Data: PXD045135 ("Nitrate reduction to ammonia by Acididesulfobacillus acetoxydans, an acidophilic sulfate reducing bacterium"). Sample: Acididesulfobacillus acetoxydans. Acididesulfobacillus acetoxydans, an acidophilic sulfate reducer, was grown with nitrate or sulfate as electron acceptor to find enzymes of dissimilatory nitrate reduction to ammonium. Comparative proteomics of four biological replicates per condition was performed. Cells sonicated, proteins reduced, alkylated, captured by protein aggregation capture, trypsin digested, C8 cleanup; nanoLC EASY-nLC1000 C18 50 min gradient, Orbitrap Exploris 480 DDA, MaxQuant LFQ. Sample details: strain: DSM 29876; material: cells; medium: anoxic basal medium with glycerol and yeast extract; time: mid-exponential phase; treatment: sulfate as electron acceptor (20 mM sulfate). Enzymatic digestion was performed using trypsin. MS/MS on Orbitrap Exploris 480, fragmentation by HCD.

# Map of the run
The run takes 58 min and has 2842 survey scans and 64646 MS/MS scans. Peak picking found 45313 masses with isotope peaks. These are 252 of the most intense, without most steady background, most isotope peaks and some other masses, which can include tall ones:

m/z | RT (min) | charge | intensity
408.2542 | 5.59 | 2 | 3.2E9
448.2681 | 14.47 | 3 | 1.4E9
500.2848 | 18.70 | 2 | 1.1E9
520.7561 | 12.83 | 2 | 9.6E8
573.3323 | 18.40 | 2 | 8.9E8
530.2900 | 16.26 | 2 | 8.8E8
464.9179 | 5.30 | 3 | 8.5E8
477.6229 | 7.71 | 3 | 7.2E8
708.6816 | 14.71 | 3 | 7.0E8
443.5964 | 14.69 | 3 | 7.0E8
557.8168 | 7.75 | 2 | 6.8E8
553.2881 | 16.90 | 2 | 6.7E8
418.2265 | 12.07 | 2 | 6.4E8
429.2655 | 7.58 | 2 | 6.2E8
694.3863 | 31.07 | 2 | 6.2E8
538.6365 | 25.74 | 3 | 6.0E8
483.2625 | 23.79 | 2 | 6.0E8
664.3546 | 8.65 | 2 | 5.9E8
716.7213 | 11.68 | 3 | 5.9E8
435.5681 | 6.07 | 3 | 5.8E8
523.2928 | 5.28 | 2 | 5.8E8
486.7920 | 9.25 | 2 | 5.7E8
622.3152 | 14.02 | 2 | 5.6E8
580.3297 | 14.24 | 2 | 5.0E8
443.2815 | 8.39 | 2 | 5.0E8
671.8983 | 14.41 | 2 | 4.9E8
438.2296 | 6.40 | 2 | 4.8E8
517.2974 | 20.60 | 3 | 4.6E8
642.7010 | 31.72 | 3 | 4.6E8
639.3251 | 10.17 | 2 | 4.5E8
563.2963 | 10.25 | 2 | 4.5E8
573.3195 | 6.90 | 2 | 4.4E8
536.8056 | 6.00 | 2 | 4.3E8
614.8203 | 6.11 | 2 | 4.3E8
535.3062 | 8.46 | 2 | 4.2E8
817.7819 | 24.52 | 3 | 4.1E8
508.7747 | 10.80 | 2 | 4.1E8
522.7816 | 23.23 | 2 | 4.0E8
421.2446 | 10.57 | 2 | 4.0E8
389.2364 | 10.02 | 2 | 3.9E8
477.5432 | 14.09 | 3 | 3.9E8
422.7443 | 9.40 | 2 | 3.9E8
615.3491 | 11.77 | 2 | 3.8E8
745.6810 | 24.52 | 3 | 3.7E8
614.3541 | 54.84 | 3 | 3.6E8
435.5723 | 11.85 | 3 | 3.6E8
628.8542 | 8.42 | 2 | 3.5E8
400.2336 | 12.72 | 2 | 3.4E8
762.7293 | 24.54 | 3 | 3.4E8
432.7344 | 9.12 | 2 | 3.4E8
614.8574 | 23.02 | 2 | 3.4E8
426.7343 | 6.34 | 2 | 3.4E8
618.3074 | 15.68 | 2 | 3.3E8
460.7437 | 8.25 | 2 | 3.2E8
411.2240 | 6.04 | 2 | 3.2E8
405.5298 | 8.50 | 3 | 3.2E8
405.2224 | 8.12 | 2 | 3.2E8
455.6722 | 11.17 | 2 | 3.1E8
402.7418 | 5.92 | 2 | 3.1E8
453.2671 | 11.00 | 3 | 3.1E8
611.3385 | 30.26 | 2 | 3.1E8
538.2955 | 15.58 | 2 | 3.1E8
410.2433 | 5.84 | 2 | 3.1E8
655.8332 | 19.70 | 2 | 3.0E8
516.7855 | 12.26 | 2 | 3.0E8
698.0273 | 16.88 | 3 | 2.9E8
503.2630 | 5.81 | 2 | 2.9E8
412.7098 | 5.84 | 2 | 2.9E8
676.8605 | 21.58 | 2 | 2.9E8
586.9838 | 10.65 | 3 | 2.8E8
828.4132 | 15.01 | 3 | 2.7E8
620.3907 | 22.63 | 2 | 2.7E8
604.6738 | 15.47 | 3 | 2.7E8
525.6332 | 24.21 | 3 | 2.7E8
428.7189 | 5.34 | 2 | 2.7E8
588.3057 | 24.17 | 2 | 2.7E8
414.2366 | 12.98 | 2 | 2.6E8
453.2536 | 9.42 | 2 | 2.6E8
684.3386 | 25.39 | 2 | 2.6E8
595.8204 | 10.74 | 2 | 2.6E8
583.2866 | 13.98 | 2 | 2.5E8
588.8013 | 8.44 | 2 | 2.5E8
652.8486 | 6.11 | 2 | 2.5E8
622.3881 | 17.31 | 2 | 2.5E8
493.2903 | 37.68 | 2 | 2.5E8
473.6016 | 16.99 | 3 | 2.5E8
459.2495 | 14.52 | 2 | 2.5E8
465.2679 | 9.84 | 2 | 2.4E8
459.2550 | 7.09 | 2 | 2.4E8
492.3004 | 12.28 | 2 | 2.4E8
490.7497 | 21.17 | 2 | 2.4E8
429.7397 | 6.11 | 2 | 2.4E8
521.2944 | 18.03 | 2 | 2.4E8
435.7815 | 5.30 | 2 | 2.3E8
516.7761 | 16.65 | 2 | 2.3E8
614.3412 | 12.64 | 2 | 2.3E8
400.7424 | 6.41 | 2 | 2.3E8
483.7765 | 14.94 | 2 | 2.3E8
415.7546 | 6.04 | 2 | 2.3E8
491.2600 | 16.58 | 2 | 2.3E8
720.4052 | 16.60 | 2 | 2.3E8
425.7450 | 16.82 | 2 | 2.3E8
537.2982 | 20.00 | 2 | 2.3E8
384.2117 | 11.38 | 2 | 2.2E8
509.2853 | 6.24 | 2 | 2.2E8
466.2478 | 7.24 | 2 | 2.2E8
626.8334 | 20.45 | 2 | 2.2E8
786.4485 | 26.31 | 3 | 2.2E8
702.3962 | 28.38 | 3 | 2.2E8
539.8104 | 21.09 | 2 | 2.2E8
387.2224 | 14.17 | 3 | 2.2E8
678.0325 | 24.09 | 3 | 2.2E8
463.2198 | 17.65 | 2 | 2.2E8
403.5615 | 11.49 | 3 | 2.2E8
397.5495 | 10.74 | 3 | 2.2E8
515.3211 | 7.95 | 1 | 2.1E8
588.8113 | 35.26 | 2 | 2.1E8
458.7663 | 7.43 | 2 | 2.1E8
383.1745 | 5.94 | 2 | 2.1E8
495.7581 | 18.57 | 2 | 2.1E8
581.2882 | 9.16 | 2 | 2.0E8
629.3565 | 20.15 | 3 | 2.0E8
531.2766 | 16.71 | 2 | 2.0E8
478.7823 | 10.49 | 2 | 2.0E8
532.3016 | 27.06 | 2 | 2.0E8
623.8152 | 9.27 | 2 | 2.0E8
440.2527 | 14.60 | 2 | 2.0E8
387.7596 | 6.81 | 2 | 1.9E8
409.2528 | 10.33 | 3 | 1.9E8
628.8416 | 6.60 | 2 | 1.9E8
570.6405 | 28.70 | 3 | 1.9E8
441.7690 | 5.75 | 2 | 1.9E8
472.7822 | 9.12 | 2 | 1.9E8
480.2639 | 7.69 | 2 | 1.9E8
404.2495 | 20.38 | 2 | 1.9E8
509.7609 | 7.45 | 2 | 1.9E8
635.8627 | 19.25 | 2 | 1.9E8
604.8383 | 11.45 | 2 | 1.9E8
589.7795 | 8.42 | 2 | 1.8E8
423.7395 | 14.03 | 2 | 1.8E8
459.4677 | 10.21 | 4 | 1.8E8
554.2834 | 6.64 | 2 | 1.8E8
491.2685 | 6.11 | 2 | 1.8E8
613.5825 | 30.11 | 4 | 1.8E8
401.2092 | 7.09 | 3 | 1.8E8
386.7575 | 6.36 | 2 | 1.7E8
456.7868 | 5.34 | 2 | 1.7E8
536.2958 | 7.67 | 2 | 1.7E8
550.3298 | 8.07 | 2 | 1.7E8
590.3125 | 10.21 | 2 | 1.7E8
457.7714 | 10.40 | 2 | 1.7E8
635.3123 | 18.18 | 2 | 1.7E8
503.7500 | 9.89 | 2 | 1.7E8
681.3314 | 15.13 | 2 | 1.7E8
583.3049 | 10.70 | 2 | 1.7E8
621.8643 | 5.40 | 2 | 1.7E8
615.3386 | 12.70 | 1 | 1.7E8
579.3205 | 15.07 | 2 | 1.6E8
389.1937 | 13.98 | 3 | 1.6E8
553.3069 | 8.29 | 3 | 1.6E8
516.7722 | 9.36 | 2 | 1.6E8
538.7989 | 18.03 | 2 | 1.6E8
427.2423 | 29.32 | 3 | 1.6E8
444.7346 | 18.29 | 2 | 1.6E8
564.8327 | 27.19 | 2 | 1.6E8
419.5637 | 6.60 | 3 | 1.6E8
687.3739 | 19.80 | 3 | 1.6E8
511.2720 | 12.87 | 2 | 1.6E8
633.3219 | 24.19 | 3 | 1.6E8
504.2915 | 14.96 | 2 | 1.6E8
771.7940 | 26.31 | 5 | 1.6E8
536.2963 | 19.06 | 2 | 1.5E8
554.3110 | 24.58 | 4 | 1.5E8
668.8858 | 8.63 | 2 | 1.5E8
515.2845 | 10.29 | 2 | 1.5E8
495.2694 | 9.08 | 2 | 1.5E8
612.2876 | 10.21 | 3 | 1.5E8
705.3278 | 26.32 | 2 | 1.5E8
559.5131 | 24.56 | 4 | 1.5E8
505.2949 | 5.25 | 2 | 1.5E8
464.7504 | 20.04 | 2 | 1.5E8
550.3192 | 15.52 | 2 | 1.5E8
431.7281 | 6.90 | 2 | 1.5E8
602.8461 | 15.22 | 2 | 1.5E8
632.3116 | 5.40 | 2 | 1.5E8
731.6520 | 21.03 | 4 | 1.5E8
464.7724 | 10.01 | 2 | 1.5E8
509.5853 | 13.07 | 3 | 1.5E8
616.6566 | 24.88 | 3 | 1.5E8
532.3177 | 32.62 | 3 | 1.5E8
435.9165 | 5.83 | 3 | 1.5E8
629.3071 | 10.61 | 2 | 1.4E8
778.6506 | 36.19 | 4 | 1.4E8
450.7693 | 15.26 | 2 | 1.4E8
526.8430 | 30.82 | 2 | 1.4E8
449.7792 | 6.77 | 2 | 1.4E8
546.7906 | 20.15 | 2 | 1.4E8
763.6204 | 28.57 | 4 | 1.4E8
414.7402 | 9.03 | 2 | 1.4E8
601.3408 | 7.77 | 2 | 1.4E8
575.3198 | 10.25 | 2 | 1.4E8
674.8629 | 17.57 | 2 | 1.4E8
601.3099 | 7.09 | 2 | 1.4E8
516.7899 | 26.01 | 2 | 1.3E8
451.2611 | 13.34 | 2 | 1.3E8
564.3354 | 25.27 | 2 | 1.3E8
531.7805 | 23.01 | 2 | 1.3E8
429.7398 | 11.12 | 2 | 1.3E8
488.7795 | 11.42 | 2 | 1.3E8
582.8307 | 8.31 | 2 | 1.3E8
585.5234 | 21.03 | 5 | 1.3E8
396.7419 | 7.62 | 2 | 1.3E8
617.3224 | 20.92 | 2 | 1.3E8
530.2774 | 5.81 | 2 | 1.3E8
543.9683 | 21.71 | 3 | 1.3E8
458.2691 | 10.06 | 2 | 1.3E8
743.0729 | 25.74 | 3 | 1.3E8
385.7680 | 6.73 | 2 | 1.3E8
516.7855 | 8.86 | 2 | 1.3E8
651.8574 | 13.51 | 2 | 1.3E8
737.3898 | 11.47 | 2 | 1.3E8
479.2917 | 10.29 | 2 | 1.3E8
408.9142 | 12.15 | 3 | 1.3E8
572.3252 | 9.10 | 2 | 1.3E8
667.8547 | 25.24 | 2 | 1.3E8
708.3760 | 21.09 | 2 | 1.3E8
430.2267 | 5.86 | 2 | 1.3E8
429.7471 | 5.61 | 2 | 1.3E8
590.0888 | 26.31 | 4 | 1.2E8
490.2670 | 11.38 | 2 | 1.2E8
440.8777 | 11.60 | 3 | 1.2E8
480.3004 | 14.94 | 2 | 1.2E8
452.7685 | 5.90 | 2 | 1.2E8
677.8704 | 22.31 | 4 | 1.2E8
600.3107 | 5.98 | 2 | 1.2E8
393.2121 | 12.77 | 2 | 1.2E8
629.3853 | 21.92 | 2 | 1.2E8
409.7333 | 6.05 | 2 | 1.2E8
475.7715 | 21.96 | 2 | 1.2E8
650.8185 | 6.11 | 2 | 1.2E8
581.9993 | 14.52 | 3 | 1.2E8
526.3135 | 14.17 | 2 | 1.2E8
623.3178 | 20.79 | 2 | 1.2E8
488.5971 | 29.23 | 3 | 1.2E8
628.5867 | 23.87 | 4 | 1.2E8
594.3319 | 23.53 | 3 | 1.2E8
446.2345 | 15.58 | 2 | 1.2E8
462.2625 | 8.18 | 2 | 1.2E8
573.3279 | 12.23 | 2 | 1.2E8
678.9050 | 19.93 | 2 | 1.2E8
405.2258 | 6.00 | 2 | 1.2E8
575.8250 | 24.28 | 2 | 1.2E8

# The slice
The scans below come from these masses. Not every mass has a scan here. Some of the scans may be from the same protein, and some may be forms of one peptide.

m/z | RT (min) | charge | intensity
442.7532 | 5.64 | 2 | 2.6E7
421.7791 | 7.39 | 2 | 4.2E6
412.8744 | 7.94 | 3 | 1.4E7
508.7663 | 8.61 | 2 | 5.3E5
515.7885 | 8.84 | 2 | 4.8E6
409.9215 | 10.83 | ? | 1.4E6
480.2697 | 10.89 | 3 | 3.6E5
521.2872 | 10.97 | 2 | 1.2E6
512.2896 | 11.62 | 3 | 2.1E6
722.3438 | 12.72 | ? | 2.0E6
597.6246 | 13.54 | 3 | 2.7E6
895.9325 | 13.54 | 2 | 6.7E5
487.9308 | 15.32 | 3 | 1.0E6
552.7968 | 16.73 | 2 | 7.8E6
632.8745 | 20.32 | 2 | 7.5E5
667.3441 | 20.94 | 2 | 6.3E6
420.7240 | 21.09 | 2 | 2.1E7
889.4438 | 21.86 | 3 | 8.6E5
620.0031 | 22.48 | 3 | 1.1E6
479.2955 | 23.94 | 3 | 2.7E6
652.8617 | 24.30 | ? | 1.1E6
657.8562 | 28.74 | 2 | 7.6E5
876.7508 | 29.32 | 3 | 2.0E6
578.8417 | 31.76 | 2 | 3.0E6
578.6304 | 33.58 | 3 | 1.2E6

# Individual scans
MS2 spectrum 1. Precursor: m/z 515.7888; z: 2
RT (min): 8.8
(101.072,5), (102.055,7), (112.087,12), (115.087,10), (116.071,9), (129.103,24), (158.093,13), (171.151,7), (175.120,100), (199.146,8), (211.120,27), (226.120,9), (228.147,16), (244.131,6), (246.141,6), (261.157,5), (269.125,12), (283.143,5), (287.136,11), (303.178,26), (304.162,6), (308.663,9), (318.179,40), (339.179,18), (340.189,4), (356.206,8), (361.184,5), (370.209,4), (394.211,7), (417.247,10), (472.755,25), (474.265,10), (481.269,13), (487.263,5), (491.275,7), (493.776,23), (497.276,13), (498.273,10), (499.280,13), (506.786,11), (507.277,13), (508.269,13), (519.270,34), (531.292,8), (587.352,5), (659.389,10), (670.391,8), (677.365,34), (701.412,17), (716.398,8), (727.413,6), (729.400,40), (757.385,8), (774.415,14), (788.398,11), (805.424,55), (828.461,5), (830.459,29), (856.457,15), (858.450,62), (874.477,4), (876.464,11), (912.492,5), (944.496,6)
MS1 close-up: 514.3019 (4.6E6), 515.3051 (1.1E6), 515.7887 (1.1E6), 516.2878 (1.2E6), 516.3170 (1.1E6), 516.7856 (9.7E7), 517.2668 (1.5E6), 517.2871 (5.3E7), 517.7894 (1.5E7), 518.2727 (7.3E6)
Top hit: TGREILGER (prob. 99%)
Explained peaks:
y1	175.120
b8	856.457
y1-NH3	158.093
prec-NH3++	507.277
R-NH3 immonium	112.087
prec-H2O++	506.786
y2-NH3	287.136
y4	474.265
y6	716.398
b6	670.391
E immonium	102.055
b7	727.413
y2	304.162
a8	828.461
y3	361.184
y8-NH3	912.492
y5	587.352
Apparently also in the isolation window: ARQYPLER (2+), giving b2 228.147, b3 356.206, y3 417.247, b4 519.270, y5 677.365, y6 805.424, b7 858.450

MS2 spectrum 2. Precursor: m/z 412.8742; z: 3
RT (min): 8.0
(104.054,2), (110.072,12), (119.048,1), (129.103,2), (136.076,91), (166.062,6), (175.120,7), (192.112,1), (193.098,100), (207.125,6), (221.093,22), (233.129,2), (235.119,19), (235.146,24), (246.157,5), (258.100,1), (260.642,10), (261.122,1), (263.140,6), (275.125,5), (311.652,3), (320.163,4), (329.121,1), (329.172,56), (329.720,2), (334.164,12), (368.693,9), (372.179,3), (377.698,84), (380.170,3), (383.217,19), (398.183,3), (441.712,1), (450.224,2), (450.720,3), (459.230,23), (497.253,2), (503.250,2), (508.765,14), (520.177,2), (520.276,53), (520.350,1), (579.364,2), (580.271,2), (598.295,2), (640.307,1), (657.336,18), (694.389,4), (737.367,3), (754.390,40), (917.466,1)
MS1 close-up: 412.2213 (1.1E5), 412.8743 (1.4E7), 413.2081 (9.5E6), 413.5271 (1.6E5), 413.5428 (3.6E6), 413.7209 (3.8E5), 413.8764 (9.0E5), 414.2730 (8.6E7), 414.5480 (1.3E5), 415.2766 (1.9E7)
Top hit: GYVYPHHHAR (prob. 99%)
Explained peaks:
a2	193.098
Y immonium	136.076
y6++	377.698
y5++	329.172
y4	520.276
y6	754.390
int. YV-CO	235.146
y7++	459.230
b2	221.093
y3	383.217
int. PH	235.119
y5	657.336
y8++	508.765
H immonium	110.072
y4++	260.642
y1	175.120
int. PH-CO	207.125
int. YV	263.140
y2	246.157
int. HH	275.125
b3	320.163
int. YPH	398.183
int. PHH	372.179
y7-NH3++	450.720
y6-NH3	737.367
y4-NH3	503.250
int. YP-CO	233.129
int. VYPH	497.253
y3++	192.112
y5-NH3	640.307
int. YP	261.122

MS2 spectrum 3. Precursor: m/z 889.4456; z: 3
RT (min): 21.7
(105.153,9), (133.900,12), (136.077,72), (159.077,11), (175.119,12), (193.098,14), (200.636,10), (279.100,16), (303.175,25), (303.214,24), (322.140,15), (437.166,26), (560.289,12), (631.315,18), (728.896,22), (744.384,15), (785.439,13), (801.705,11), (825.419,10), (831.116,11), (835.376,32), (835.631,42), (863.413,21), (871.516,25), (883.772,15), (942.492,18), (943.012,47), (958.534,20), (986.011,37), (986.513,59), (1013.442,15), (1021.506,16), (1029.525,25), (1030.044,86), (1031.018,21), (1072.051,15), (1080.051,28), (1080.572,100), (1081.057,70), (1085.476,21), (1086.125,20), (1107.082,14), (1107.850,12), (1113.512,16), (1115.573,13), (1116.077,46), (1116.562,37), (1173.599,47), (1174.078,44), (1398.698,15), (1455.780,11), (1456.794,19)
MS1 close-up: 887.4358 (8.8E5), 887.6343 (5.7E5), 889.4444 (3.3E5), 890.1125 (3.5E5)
Top hit: TGYDATSSGGSNLGPTNKTLLAEAGQR (prob. 99%)
Explained peaks:
Y immonium	136.077
y20++ M+1	986.513
b25-NH3++	1174.078
y20++	986.011
y22++	1080.051
b4	437.166
y21++	1029.525
y2	303.175
y9	958.534
y6	631.315
y19++	942.492
b3	322.140
prec-NH3+++	883.772
y23-NH3++	1107.082
y23++	1115.573
y5	560.289
y1	175.119
b2	159.077
y14	1455.780

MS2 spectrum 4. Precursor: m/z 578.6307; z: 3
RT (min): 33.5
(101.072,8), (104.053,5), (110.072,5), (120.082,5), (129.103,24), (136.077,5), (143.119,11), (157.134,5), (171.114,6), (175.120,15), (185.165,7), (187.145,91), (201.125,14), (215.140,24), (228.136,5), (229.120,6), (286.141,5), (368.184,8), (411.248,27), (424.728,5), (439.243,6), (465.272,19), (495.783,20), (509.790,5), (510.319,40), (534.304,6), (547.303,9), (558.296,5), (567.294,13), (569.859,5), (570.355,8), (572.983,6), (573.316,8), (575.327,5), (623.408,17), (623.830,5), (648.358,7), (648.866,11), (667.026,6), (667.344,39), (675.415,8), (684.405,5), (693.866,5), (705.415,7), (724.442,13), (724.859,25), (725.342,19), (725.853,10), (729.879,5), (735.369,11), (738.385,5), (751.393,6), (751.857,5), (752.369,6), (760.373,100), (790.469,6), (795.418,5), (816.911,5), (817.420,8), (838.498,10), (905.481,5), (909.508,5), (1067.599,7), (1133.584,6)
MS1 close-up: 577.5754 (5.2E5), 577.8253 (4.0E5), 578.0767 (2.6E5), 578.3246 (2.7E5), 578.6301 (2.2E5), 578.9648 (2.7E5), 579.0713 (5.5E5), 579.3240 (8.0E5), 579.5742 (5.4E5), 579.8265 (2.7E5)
Top hit: TLADSAMDEVIAWRR (prob. 99%)
Explained peaks:
y13++	760.373
a2	187.145
y11++	667.344
y12++	724.859
b2	215.140
y7++	465.272
y1	175.120
int. EV-CO	201.125
int. EV	229.120
y13-NH3++	751.857
y5-NH3	684.405
y14++	816.911
M immonium	104.053
y10++	623.830

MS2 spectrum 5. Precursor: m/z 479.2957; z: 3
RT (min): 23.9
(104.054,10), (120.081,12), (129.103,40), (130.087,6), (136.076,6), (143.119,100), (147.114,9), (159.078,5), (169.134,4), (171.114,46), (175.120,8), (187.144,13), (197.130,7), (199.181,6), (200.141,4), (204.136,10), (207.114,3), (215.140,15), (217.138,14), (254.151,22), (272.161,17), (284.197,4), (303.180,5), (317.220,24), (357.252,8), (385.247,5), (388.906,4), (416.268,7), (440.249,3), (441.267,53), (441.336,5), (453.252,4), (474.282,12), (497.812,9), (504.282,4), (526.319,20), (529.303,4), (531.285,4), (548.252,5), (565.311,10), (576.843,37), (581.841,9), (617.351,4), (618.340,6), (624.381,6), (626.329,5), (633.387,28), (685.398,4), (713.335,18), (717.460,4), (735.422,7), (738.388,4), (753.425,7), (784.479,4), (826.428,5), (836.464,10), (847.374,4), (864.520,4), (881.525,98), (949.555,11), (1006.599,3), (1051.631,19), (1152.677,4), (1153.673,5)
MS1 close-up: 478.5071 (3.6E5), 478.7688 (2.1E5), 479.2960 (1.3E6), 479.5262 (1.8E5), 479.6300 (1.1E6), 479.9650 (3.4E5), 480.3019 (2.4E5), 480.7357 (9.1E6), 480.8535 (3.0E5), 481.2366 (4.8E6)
Top hit: AVLTGLPVRPDIGK (prob. 99%)
Explained peaks:
a2	143.119
y8	881.525
y8++	441.267
b2	171.114
y1-H2O	129.103
y11++	576.843
y12++	633.387
y3	317.220
int. LTG-H2O	254.151
y10++	526.319
y10	1051.631
int. LTG	272.161
int. LT	215.140
int. LT-CO	187.144
y2	204.136
int. PVRPD	565.311
y1	147.114
y9++	497.812
a4	357.252
int. PV	197.130
y12-H2O++	624.381
y1-NH3	130.087
b4	385.247
y11 M+1	1153.673
int. TG	159.078
b3	284.197
y5	529.303
int. PV-CO	169.134
y11	1152.677
y7	784.479
y6	685.398

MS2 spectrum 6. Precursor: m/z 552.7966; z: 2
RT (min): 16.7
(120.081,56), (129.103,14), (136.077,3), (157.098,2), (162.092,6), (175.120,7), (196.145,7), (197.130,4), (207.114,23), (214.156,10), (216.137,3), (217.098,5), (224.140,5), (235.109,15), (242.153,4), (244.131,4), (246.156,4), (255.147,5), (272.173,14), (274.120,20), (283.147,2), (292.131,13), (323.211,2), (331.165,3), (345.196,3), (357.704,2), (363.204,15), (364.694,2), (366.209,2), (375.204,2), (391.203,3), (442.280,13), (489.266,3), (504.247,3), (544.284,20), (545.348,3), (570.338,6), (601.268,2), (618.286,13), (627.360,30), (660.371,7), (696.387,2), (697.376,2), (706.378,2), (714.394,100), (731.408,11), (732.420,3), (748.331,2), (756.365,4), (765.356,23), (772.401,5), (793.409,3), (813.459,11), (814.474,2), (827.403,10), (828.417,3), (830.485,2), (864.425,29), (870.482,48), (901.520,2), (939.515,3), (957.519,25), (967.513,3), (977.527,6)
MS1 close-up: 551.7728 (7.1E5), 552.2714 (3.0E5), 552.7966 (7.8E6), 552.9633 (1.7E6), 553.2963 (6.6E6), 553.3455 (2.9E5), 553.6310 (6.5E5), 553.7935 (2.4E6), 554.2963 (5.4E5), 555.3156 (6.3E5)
Top hit: FSGVSGQGLPR (prob. 99%)
Explained peaks:
y7	714.394
F immonium	120.081
y9	870.482
y6	627.360
y10	957.519
a2	207.114
b3-H2O	274.120
prec-NH3++	544.284
a4	363.204
b2	235.109
y2	272.173
int. GV-CO	129.103
y4	442.280
b3	292.131
y8	813.459
y1	175.120
y5	570.338
y2-NH3	255.147
b2-H2O	217.098
int. SGV	244.131
y10-H2O	939.515
b4	391.203
int. SGVS	331.165
int. GV	157.098
y7-H2O	696.387
y7++	357.704
Apparently also in the isolation window: QIVFNEEAR (2+), giving b2 242.153, y2 246.156, y4 504.247, y5 618.286, y6 765.356, y7 864.425

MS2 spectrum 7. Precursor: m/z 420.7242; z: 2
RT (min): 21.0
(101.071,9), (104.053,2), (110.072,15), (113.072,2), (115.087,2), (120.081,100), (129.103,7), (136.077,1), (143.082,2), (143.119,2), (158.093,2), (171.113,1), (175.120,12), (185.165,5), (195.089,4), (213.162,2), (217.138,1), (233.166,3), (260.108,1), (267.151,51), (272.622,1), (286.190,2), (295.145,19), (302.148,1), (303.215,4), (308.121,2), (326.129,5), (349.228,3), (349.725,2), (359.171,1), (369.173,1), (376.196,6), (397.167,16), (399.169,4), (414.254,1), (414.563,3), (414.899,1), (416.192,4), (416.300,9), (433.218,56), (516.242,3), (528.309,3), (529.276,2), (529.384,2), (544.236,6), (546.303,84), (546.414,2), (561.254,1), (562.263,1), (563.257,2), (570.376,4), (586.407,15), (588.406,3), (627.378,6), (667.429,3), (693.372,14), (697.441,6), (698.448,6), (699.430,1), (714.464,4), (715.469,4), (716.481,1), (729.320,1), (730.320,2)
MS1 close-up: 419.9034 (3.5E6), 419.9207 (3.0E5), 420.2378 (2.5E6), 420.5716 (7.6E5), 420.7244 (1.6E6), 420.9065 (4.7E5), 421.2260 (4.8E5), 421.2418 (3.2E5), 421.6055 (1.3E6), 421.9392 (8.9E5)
Top hit: FFLGGGSR (prob. 99%)
Explained peaks:
F immonium	120.081
y6	546.303
y5	433.218
a2	267.151
b2	295.145
y7	693.372
y1	175.120
y4	376.196
y5-NH3	416.192
y6-NH3	529.276
y1-NH3	158.093
int. LG-CO	143.119
int. LG	171.113
y4-NH3	359.171
y3-NH3	302.148

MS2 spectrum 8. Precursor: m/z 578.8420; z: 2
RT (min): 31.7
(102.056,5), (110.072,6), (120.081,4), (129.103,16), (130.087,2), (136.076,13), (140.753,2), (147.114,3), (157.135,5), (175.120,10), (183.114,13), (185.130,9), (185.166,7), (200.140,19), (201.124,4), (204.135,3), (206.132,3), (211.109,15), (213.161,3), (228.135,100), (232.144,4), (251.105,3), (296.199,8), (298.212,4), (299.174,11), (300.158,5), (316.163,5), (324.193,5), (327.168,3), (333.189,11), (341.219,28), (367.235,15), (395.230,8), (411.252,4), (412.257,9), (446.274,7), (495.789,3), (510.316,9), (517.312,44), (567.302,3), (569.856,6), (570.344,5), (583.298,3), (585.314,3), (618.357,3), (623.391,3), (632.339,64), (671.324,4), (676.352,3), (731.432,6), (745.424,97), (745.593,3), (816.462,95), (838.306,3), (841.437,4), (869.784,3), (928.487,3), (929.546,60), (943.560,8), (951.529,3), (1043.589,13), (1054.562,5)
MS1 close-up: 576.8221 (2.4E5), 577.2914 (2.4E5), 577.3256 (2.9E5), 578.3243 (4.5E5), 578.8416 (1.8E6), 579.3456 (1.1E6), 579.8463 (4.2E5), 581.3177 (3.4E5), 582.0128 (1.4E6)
Top hit: LNLALDALTGR (prob. 99%)
Explained peaks:
b2	228.135
y7	745.424
y8	816.462
y6	632.339
y9	929.546
y5	517.312
b3	341.219
a2	200.140
b2-NH3	211.109
y10	1043.589
int. NLA	299.174
y3	333.189
y1	175.120
b4	412.257
int. LA	185.130
b4-NH3	395.230
y4	446.274
int. ALD	300.158
y3-NH3	316.163
int. LA-CO	157.135
b3-NH3	324.193
int. LAL	298.212
y2	232.144

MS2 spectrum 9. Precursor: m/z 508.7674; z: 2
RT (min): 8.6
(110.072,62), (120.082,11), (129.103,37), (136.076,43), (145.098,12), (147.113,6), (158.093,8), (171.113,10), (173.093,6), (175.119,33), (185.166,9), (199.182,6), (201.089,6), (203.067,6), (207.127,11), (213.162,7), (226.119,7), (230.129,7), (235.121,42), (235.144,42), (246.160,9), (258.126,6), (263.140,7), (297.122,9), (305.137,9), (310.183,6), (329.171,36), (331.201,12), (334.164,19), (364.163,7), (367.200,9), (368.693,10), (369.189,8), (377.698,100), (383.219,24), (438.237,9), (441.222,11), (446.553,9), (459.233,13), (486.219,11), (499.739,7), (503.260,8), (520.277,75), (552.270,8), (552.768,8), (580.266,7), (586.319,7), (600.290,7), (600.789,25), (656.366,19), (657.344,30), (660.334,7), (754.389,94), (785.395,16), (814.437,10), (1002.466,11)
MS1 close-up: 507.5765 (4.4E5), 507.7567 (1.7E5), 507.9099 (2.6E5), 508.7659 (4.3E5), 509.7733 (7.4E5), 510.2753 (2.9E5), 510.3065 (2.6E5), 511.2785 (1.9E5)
Against scan 2, this peptide measures about 220.08 Da lighter. Recurring here: that scan's y2, y3, y4, y5, y5++, y6, y6++ and y7++.
Top hit: VYPHHHAR (prob. 99%)
Explained peaks:
y6++	377.698
y6	754.389
y4	520.277
H immonium	110.072
Y immonium	136.076
int. PH	235.121
a2	235.144
y5++	329.171
y1	175.119
y5	657.344
y3	383.219
y7++	459.233
int. PH-CO	207.127
y2	246.160
y1-NH3	158.093
y6-NH3++	369.189
b2	263.140

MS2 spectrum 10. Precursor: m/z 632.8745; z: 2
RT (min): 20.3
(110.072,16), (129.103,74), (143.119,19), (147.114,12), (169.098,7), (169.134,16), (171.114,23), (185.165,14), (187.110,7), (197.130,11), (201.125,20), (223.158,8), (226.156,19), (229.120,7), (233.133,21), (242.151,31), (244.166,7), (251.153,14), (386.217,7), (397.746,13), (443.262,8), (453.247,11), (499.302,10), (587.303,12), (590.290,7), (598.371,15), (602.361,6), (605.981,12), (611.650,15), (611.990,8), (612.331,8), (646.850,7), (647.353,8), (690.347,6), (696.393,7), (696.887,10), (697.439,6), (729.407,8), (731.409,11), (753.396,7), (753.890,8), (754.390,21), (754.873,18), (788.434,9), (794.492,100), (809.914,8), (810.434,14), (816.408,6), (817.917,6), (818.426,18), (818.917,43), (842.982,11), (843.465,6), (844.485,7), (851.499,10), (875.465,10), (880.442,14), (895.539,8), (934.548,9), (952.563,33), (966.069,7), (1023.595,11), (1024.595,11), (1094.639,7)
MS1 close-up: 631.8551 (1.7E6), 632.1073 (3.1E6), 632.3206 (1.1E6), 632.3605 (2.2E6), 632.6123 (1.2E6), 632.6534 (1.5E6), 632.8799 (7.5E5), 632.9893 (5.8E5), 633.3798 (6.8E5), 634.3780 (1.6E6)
Top hit: GLAAGTPVVINPR (prob. 99%)
Explained peaks:
y7	794.492
y9	952.563
b3	242.151
b2	171.114
a2	143.119
y5	598.371
y7++	397.746
b6-H2O	453.247
y10 M+1	1024.595
y10	1023.595
y4	499.302
y9-H2O	934.548
y8	895.539
y11	1094.639
y3	386.217
y6	697.439

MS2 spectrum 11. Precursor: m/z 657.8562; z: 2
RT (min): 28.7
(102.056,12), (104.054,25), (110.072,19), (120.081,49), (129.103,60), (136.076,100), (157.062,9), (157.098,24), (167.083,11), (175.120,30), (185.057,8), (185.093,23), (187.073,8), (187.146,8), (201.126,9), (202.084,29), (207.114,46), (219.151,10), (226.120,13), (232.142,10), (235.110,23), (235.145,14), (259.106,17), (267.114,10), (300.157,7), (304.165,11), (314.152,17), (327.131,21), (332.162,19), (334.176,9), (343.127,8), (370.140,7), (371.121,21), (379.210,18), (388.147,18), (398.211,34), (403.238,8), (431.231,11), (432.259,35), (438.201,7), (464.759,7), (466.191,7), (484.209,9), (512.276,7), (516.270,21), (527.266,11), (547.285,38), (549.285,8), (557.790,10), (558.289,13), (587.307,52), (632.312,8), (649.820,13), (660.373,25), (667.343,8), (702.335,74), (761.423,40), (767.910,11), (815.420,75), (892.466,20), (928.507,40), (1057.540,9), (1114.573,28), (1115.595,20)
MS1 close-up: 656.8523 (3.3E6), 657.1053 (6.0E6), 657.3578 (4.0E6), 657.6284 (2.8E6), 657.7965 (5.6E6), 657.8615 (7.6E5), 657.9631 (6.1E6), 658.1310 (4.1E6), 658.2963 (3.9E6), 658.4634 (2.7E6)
Top hit: TVEGISRQPEAK (prob. 85%); else something unlisted (prob. 15%)
Explained peaks:
y7	815.420
b6	587.307
y8	928.507
y10	1114.573
y10++ M+1	558.289
y10++	557.790
b2	201.126
b10++	549.285
y8++	464.759

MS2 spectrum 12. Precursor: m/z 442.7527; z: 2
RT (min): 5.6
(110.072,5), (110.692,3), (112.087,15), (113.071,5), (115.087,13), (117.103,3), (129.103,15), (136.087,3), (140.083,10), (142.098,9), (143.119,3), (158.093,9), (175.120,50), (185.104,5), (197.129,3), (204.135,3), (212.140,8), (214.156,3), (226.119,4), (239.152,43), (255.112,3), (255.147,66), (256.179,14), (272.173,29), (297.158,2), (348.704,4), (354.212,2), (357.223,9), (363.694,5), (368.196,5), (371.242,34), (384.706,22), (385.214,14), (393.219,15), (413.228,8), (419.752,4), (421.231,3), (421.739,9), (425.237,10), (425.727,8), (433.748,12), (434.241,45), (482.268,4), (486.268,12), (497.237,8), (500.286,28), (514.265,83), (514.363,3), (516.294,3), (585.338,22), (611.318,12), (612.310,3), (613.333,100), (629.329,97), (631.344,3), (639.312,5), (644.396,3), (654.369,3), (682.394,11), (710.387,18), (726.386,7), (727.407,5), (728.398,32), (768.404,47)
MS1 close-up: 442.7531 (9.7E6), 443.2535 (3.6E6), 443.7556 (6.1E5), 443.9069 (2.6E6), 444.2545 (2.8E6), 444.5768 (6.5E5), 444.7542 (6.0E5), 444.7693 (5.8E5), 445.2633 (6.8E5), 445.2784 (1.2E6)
Top hit: VREEVPR (prob. 99%)
Explained peaks:
b5	613.333
y5	629.329
b4	514.265
y2-NH3	255.147
y1	175.120
y6-NH3	768.404
prec-NH3++	434.241
b2-NH3	239.152
y3	371.242
y2	272.173
y4	500.286
a5	585.338
y6-NH3++	384.706
b6	710.387
y6++	393.219
R-NH3 immonium	112.087
b2	256.179
a4	486.268
y5-H2O	611.318
prec-H2O++	433.748
a6	682.394
y1-NH3	158.093
a3	357.223
b4-NH3	497.237
b3-NH3	368.196
int. VP	197.129
y3-NH3	354.212

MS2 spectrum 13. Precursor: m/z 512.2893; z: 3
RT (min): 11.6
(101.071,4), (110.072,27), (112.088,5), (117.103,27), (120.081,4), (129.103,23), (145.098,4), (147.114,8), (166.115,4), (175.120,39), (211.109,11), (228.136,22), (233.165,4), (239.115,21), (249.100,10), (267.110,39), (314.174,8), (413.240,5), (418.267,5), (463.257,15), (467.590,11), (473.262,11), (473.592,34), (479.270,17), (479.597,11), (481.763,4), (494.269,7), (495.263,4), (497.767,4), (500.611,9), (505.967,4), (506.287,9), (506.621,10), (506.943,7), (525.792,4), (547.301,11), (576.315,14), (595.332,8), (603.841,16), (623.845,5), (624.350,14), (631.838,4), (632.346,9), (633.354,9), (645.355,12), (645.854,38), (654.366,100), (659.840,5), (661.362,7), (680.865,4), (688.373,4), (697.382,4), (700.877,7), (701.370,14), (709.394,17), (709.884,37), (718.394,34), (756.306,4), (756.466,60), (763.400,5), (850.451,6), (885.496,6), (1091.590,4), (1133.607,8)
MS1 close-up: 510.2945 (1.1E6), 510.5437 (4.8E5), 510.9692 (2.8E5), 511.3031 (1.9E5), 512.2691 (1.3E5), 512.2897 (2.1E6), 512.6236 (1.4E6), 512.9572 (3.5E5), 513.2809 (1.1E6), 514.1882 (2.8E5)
Top hit: VQTLVNRYTERR (prob. 99%)
Explained peaks:
y10++	654.366
y1	175.120
y10-NH3++	645.854
y11-NH3++	709.884
y11++	718.394
b2	228.136
b8-NH3++	479.270
y11-H2O++	709.394
y9++	603.841
y10-H2O++	645.355
b2-NH3	211.109
y8++	547.301
prec-NH3+++	506.621
prec-H2O+++	506.287
y9-NH3++	595.332
R-NH3 immonium	112.088
Q immonium	101.071
b11++	680.865
y2++	166.115
y7++	497.767

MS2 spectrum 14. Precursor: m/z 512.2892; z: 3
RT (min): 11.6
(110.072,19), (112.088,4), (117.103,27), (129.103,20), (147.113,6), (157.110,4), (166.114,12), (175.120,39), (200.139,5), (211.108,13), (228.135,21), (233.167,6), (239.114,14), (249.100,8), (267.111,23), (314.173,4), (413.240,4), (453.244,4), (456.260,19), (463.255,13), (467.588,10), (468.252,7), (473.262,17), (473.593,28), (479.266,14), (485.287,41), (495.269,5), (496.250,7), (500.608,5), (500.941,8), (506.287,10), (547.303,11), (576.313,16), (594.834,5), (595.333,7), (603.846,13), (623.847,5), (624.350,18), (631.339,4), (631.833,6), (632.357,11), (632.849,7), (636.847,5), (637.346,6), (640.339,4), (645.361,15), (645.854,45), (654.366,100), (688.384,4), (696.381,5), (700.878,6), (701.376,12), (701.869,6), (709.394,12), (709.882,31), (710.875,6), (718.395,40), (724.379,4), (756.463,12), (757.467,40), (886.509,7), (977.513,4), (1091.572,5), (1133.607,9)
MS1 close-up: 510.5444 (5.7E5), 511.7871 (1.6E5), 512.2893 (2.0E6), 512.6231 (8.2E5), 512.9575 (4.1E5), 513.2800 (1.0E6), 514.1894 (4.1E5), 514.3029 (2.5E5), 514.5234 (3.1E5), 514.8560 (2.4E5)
Same precursor as scan 13 and at about the same time. Recurring here: scan 13's b2, y1, y2++, y8++, y9++, y10++ and y11++.
Top hit: VQTLVNRYTERR (prob. 99%)
Explained peaks:
y10++	654.366
y10-NH3++	645.854
y11++	718.395
y1	175.120
y11-NH3++	709.882
b2	228.135
y10-H2O++	645.361
b8-NH3++	479.266
y9++	603.846
b2-NH3	211.108
y2++	166.114
y11-H2O++	709.394
y8++	547.303
prec-H2O+++	506.287
y9-NH3++	595.333
a2	200.139
y9-H2O++	594.834
y1-H2O	157.110
R-NH3 immonium	112.088
y5	724.379

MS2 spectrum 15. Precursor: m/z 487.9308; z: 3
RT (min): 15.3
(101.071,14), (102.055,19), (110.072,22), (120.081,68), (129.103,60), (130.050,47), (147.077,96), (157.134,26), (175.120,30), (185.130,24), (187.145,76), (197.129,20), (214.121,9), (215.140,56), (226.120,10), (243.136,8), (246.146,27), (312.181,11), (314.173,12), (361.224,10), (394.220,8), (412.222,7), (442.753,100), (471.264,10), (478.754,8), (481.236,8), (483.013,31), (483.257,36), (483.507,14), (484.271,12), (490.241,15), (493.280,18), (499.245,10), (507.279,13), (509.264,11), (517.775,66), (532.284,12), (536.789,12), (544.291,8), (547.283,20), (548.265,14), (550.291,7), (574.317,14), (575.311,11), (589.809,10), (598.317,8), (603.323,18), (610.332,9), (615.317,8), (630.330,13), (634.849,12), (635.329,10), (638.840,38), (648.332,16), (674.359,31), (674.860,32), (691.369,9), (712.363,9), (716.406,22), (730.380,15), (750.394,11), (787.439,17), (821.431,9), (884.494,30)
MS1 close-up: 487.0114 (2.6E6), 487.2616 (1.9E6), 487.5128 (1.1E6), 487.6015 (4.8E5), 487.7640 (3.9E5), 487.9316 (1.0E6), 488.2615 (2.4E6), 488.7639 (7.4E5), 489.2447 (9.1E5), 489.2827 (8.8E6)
Top hit: ELFSTPAGQEVRK (prob. 99%)
Explained peaks:
y8++	442.753
F immonium	120.081
y1-H2O	129.103
a2	215.140
y8	884.494
y6	716.406
a1	102.055
y9++	493.280
y7	787.439
Q immonium	101.071
y9-H2O++	484.271
y10++	536.789
int. PAG	226.120
y11++	610.332
y7++	394.220
b2	243.136

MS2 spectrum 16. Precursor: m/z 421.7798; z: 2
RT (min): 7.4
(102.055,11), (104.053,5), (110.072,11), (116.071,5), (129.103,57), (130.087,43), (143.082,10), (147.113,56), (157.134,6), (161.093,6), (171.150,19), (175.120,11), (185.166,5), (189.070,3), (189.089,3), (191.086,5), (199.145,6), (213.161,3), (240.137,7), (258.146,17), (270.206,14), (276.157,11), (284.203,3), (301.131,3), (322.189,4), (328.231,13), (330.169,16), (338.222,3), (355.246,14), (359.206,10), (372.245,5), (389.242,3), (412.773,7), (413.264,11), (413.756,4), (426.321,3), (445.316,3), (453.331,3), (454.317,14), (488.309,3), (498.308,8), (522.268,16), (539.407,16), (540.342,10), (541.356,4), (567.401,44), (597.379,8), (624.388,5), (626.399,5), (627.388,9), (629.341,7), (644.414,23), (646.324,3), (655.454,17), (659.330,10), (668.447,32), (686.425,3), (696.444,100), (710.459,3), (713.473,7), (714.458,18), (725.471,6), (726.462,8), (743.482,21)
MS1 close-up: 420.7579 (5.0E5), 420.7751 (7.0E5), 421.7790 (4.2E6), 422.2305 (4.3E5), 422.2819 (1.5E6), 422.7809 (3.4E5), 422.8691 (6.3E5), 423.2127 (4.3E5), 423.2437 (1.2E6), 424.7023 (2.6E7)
Top hit: VVRVLEK (prob. 99%)
Explained peaks:
b6	696.444
y1-H2O	129.103
y1	147.113
b5	567.401
y1-NH3	130.087
a6	668.447
y5	644.414
y6	743.482
a2	171.150
y2-H2O	258.146
a5	539.407
b4	454.317
b3	355.246
E immonium	102.055
prec-NH3++	413.264
y2	276.157
y5-NH3	627.388
int. RVLE	498.308
prec-H2O++	412.773
b2	199.145
y6-H2O	725.471
y6++	372.245
int. VL-CO	185.166
y5-H2O	626.399
a4	426.321
int. VL	213.161
y3	389.242
y4	488.309
b3-NH3	338.222
b5++	284.203
Apparently also in the isolation window: AIHYPSR (2+), giving y1 175.120, b3 322.189, y3 359.206, y4 522.268, y5 659.330

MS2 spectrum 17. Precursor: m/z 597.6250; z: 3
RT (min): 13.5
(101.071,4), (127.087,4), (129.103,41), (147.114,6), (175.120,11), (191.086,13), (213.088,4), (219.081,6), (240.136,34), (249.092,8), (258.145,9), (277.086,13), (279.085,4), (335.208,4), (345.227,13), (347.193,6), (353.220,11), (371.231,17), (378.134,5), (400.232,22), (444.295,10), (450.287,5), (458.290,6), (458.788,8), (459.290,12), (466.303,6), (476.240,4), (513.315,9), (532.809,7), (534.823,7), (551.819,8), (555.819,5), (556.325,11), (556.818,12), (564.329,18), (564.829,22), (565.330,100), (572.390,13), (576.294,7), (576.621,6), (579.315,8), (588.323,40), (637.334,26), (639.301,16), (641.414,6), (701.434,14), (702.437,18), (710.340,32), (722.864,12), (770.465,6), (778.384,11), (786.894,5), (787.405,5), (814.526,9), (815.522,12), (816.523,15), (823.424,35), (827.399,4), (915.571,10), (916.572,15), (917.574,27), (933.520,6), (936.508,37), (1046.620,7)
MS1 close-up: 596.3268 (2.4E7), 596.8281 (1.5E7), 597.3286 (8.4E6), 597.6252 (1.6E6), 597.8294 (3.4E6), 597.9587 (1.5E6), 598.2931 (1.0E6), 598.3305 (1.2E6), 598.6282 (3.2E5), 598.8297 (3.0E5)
Top hit: M[+15.9949]AQGNPNEYEKLPGAR (prob. 90%)
Explained peaks:
y11++	637.334
y4	400.232
a2	191.086
y13++	722.864
y1	175.120
y14-NH3++	778.384
y5	513.315
prec-CH4SO+++	576.294
y6	641.414
b2	219.081
y7	770.465
y8	933.520
y14++	786.894
Q immonium	101.071

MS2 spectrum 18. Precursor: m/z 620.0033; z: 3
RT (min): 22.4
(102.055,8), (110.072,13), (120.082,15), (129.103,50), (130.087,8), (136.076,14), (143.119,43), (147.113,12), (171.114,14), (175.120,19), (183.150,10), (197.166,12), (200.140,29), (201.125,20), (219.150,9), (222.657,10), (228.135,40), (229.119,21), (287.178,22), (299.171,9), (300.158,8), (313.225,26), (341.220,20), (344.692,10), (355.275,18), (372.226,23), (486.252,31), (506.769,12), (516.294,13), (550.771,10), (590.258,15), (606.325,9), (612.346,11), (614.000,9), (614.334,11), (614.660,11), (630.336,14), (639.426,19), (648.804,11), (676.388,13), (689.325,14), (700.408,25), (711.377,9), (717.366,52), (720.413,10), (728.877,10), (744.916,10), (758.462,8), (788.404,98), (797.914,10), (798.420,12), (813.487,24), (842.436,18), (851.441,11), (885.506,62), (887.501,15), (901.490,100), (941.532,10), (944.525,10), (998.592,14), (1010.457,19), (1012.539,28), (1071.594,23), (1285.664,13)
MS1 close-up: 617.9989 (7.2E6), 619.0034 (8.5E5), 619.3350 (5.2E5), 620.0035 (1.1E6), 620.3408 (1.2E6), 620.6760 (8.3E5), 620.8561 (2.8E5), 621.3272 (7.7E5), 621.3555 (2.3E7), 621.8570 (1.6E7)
Top hit: FVRLIEEGPEDELRR (prob. 99%)
Explained peaks:
y8++	486.252
y4++	287.178
y1	175.120
b14++	842.436
F immonium	120.082
b7	887.501
y13-NH3++ M+1	798.420
prec-H2O+++ M+1	614.334
y5++	344.692
y3++	222.657
y9++	550.771
b8	944.525
y13-NH3++	797.914
a2	219.150
prec-H2O+++	614.000
b6	758.462
E immonium	102.055

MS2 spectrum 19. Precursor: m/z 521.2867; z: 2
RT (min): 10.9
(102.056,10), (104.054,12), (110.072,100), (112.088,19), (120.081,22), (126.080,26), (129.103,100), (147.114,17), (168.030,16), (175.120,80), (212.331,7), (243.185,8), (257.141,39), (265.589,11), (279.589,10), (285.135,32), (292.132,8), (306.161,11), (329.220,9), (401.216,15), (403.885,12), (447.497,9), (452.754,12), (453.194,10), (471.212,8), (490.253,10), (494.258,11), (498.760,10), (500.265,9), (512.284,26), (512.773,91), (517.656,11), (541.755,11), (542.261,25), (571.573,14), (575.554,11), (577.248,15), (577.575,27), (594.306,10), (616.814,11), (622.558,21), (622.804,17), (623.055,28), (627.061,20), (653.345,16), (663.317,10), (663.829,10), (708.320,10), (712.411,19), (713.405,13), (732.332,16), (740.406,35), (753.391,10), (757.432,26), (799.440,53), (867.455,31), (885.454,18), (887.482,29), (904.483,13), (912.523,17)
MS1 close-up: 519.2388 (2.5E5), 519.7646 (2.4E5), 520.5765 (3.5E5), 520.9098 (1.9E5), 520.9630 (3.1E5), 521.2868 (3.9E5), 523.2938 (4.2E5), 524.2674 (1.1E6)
Top hit: HFSLRPER (prob. 85%); else something unlisted (prob. 15%)
Explained peaks:
H immonium	110.072
prec-NH3++	512.773
y1	175.120
a2	257.141
y6-NH3	740.406
b2	285.135
b7	867.455
y7-NH3	887.482
prec-H2O++	512.284
y6	757.432
F immonium	120.081
R-NH3 immonium	112.088
y3	401.216
y7++	452.754
E immonium	102.056

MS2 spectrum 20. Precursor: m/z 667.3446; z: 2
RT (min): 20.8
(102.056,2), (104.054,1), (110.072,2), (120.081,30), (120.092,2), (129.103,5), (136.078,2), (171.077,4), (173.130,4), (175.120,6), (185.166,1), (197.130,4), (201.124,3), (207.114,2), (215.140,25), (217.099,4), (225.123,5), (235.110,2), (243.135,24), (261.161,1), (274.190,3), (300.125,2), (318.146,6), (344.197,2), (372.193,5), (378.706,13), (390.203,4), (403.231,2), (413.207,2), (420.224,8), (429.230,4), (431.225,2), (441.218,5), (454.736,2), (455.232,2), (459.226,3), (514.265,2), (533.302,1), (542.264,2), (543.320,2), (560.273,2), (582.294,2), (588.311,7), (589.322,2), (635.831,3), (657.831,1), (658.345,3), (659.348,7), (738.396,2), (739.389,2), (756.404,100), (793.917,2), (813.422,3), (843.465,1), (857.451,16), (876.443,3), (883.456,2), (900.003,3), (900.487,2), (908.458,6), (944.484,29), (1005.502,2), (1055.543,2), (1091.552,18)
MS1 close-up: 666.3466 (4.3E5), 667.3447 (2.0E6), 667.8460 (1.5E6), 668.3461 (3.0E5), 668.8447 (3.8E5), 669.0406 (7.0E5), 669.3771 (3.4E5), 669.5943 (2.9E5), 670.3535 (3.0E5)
Compared with scan 15, the neutral mass is about 128.10 Da lighter. Recurring here: scan 15's b2. Moved by the same mass, divided by the ion's charge: scan 15's y6 to 588.311 (y5 here), y7 to 659.348 (y6 here), y8 to 756.404 (y7 here), y8++ to 378.706 (y7++ here), y9++ to 429.230 (y8++ here).
Top hit: ELFSTPAGQEVR (prob. 99%)
Explained peaks:
y7	756.404
F immonium	120.081
y9	944.484
a2	215.140
b2	243.135
y10	1091.552
y8	857.451
y7++	378.706
y8-H2O++	420.224
y5	588.311
y6	659.348
y1	175.120
b3-H2O	372.193
b2-H2O	225.123
b3	390.203
y8++	429.230
int. FS-H2O	217.099
y2	274.190
b4-H2O	459.226
prec-H2O++	658.345
b5-H2O	560.273
y3	403.231
y7-H2O	738.396
int. FS	235.110
a1	102.056
int. PAGQEV	582.294
y4-NH3	514.265
int. FS-CO	207.114
int. LF	261.161

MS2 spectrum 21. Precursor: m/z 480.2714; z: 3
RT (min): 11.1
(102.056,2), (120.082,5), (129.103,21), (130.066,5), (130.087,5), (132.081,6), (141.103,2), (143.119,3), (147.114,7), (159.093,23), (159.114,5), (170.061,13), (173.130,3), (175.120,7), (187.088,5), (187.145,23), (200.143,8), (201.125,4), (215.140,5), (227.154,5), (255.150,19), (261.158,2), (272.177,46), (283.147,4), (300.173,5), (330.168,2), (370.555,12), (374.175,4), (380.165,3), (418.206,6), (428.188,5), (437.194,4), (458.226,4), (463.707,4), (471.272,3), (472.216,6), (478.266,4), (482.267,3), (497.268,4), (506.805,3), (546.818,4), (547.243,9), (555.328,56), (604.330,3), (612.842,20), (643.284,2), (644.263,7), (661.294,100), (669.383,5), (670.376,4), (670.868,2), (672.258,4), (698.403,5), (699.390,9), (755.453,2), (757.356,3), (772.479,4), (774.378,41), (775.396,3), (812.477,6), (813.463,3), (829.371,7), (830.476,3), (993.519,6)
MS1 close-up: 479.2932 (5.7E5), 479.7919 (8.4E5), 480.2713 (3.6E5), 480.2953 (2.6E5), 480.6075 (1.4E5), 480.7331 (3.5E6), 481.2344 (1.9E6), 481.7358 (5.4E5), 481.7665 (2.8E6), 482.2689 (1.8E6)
Top hit: TLDPKVREEVPR (prob. 90%)
Explained peaks:
y9++	555.328
a2	187.145
y10++	612.842
y9+++	370.555
y1	175.120
b2	215.140
y11++	669.383
y9-NH3++	546.818
y8++	506.805
y10-NH3++	604.330
b3	330.168
E immonium	102.056

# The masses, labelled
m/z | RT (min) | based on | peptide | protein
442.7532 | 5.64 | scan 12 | VREEVPR | N-acyl-L-amino acid amidohydrolase (A0A8S0X6S2)
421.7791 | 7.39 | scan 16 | VVRVLEK | N-acyl-L-amino acid amidohydrolase (A0A8S0X6S2)
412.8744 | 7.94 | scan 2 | GYVYPHHHAR | N-acyl-L-amino acid amidohydrolase (A0A8S0X6S2)
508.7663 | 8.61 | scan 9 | VYPHHHAR | N-acyl-L-amino acid amidohydrolase (A0A8S0X6S2)
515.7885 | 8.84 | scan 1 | TGREILGER | Malonyl CoA-acyl carrier protein transacylase (A0A8S0W501)
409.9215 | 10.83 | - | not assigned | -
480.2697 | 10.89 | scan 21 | TLDPKVREEVPR | N-acyl-L-amino acid amidohydrolase (A0A8S0X6S2)
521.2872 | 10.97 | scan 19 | HFSLRPER | murG
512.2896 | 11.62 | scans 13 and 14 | VQTLVNRYTERR | kdpC
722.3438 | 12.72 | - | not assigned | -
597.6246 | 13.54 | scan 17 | M[+15.9949]AQGNPNEYEKLPGAR | dapB
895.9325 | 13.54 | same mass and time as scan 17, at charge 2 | M[+15.9949]AQGNPNEYEKLPGAR | dapB
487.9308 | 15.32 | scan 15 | ELFSTPAGQEVRK | Malonyl CoA-acyl carrier protein transacylase (A0A8S0W501)
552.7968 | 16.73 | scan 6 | FSGVSGQGLPR | murG
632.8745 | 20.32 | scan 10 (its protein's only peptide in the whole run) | GLAAGTPVVINPR | Membrane-fusion protein (A0A8S0WQV0) (rests on one peptide)
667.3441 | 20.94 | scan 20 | ELFSTPAGQEVR | Malonyl CoA-acyl carrier protein transacylase (A0A8S0W501)
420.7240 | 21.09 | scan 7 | FFLGGGSR | N-acyl-L-amino acid amidohydrolase (A0A8S0X6S2)
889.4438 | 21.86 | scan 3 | TGYDATSSGGSNLGPTNKTLLAEAGQR | kdpC
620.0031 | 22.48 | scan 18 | FVRLIEEGPEDELRR | Malonyl CoA-acyl carrier protein transacylase (A0A8S0W501)
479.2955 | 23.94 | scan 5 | AVLTGLPVRPDIGK | murG
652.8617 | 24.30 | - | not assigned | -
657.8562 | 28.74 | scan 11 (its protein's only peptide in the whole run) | TVEGISRQPEAK | atpE (rests on one peptide)
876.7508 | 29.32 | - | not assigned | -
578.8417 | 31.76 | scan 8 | LNLALDALTGR | kdpC
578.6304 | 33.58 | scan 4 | TLADSAMDEVIAWRR | N-acyl-L-amino acid amidohydrolase (A0A8S0X6S2)

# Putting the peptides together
- Scans 1, 15, 18 and 20: 4 peptides of Malonyl CoA-acyl carrier protein transacylase (DEACI_0863, A0A8S0W501). These scans cover residues 21-57 of its 312 residues.
- Scans 2, 4, 7, 9, 12, 16 and 21: 7 peptides of N-acyl-L-amino acid amidohydrolase (DEACI_0801, A0A8S0X6S2). These scans cover residues 58-72, 313-324, 358-364, 399-406 and 409-418 of its 445 residues.
- Scans 3, 8, 13 and 14: 3 peptides of Potassium-transporting ATPase KdpC subunit (kdpC, A0A8S0VXW0). These scans cover residues 76-102, 157-168 and 183-193 of its 193 residues.
- Scans 5, 6 and 19: 3 peptides of UDP-N-acetylglucosamine--N-acetylmuramyl-(pentapeptide) pyrophosphoryl-undecaprenol N-acetylglucosamine transferase (murG, A0A8S0W573). These scans cover residues 54-64, 158-171 and 180-187 of its 369 residues.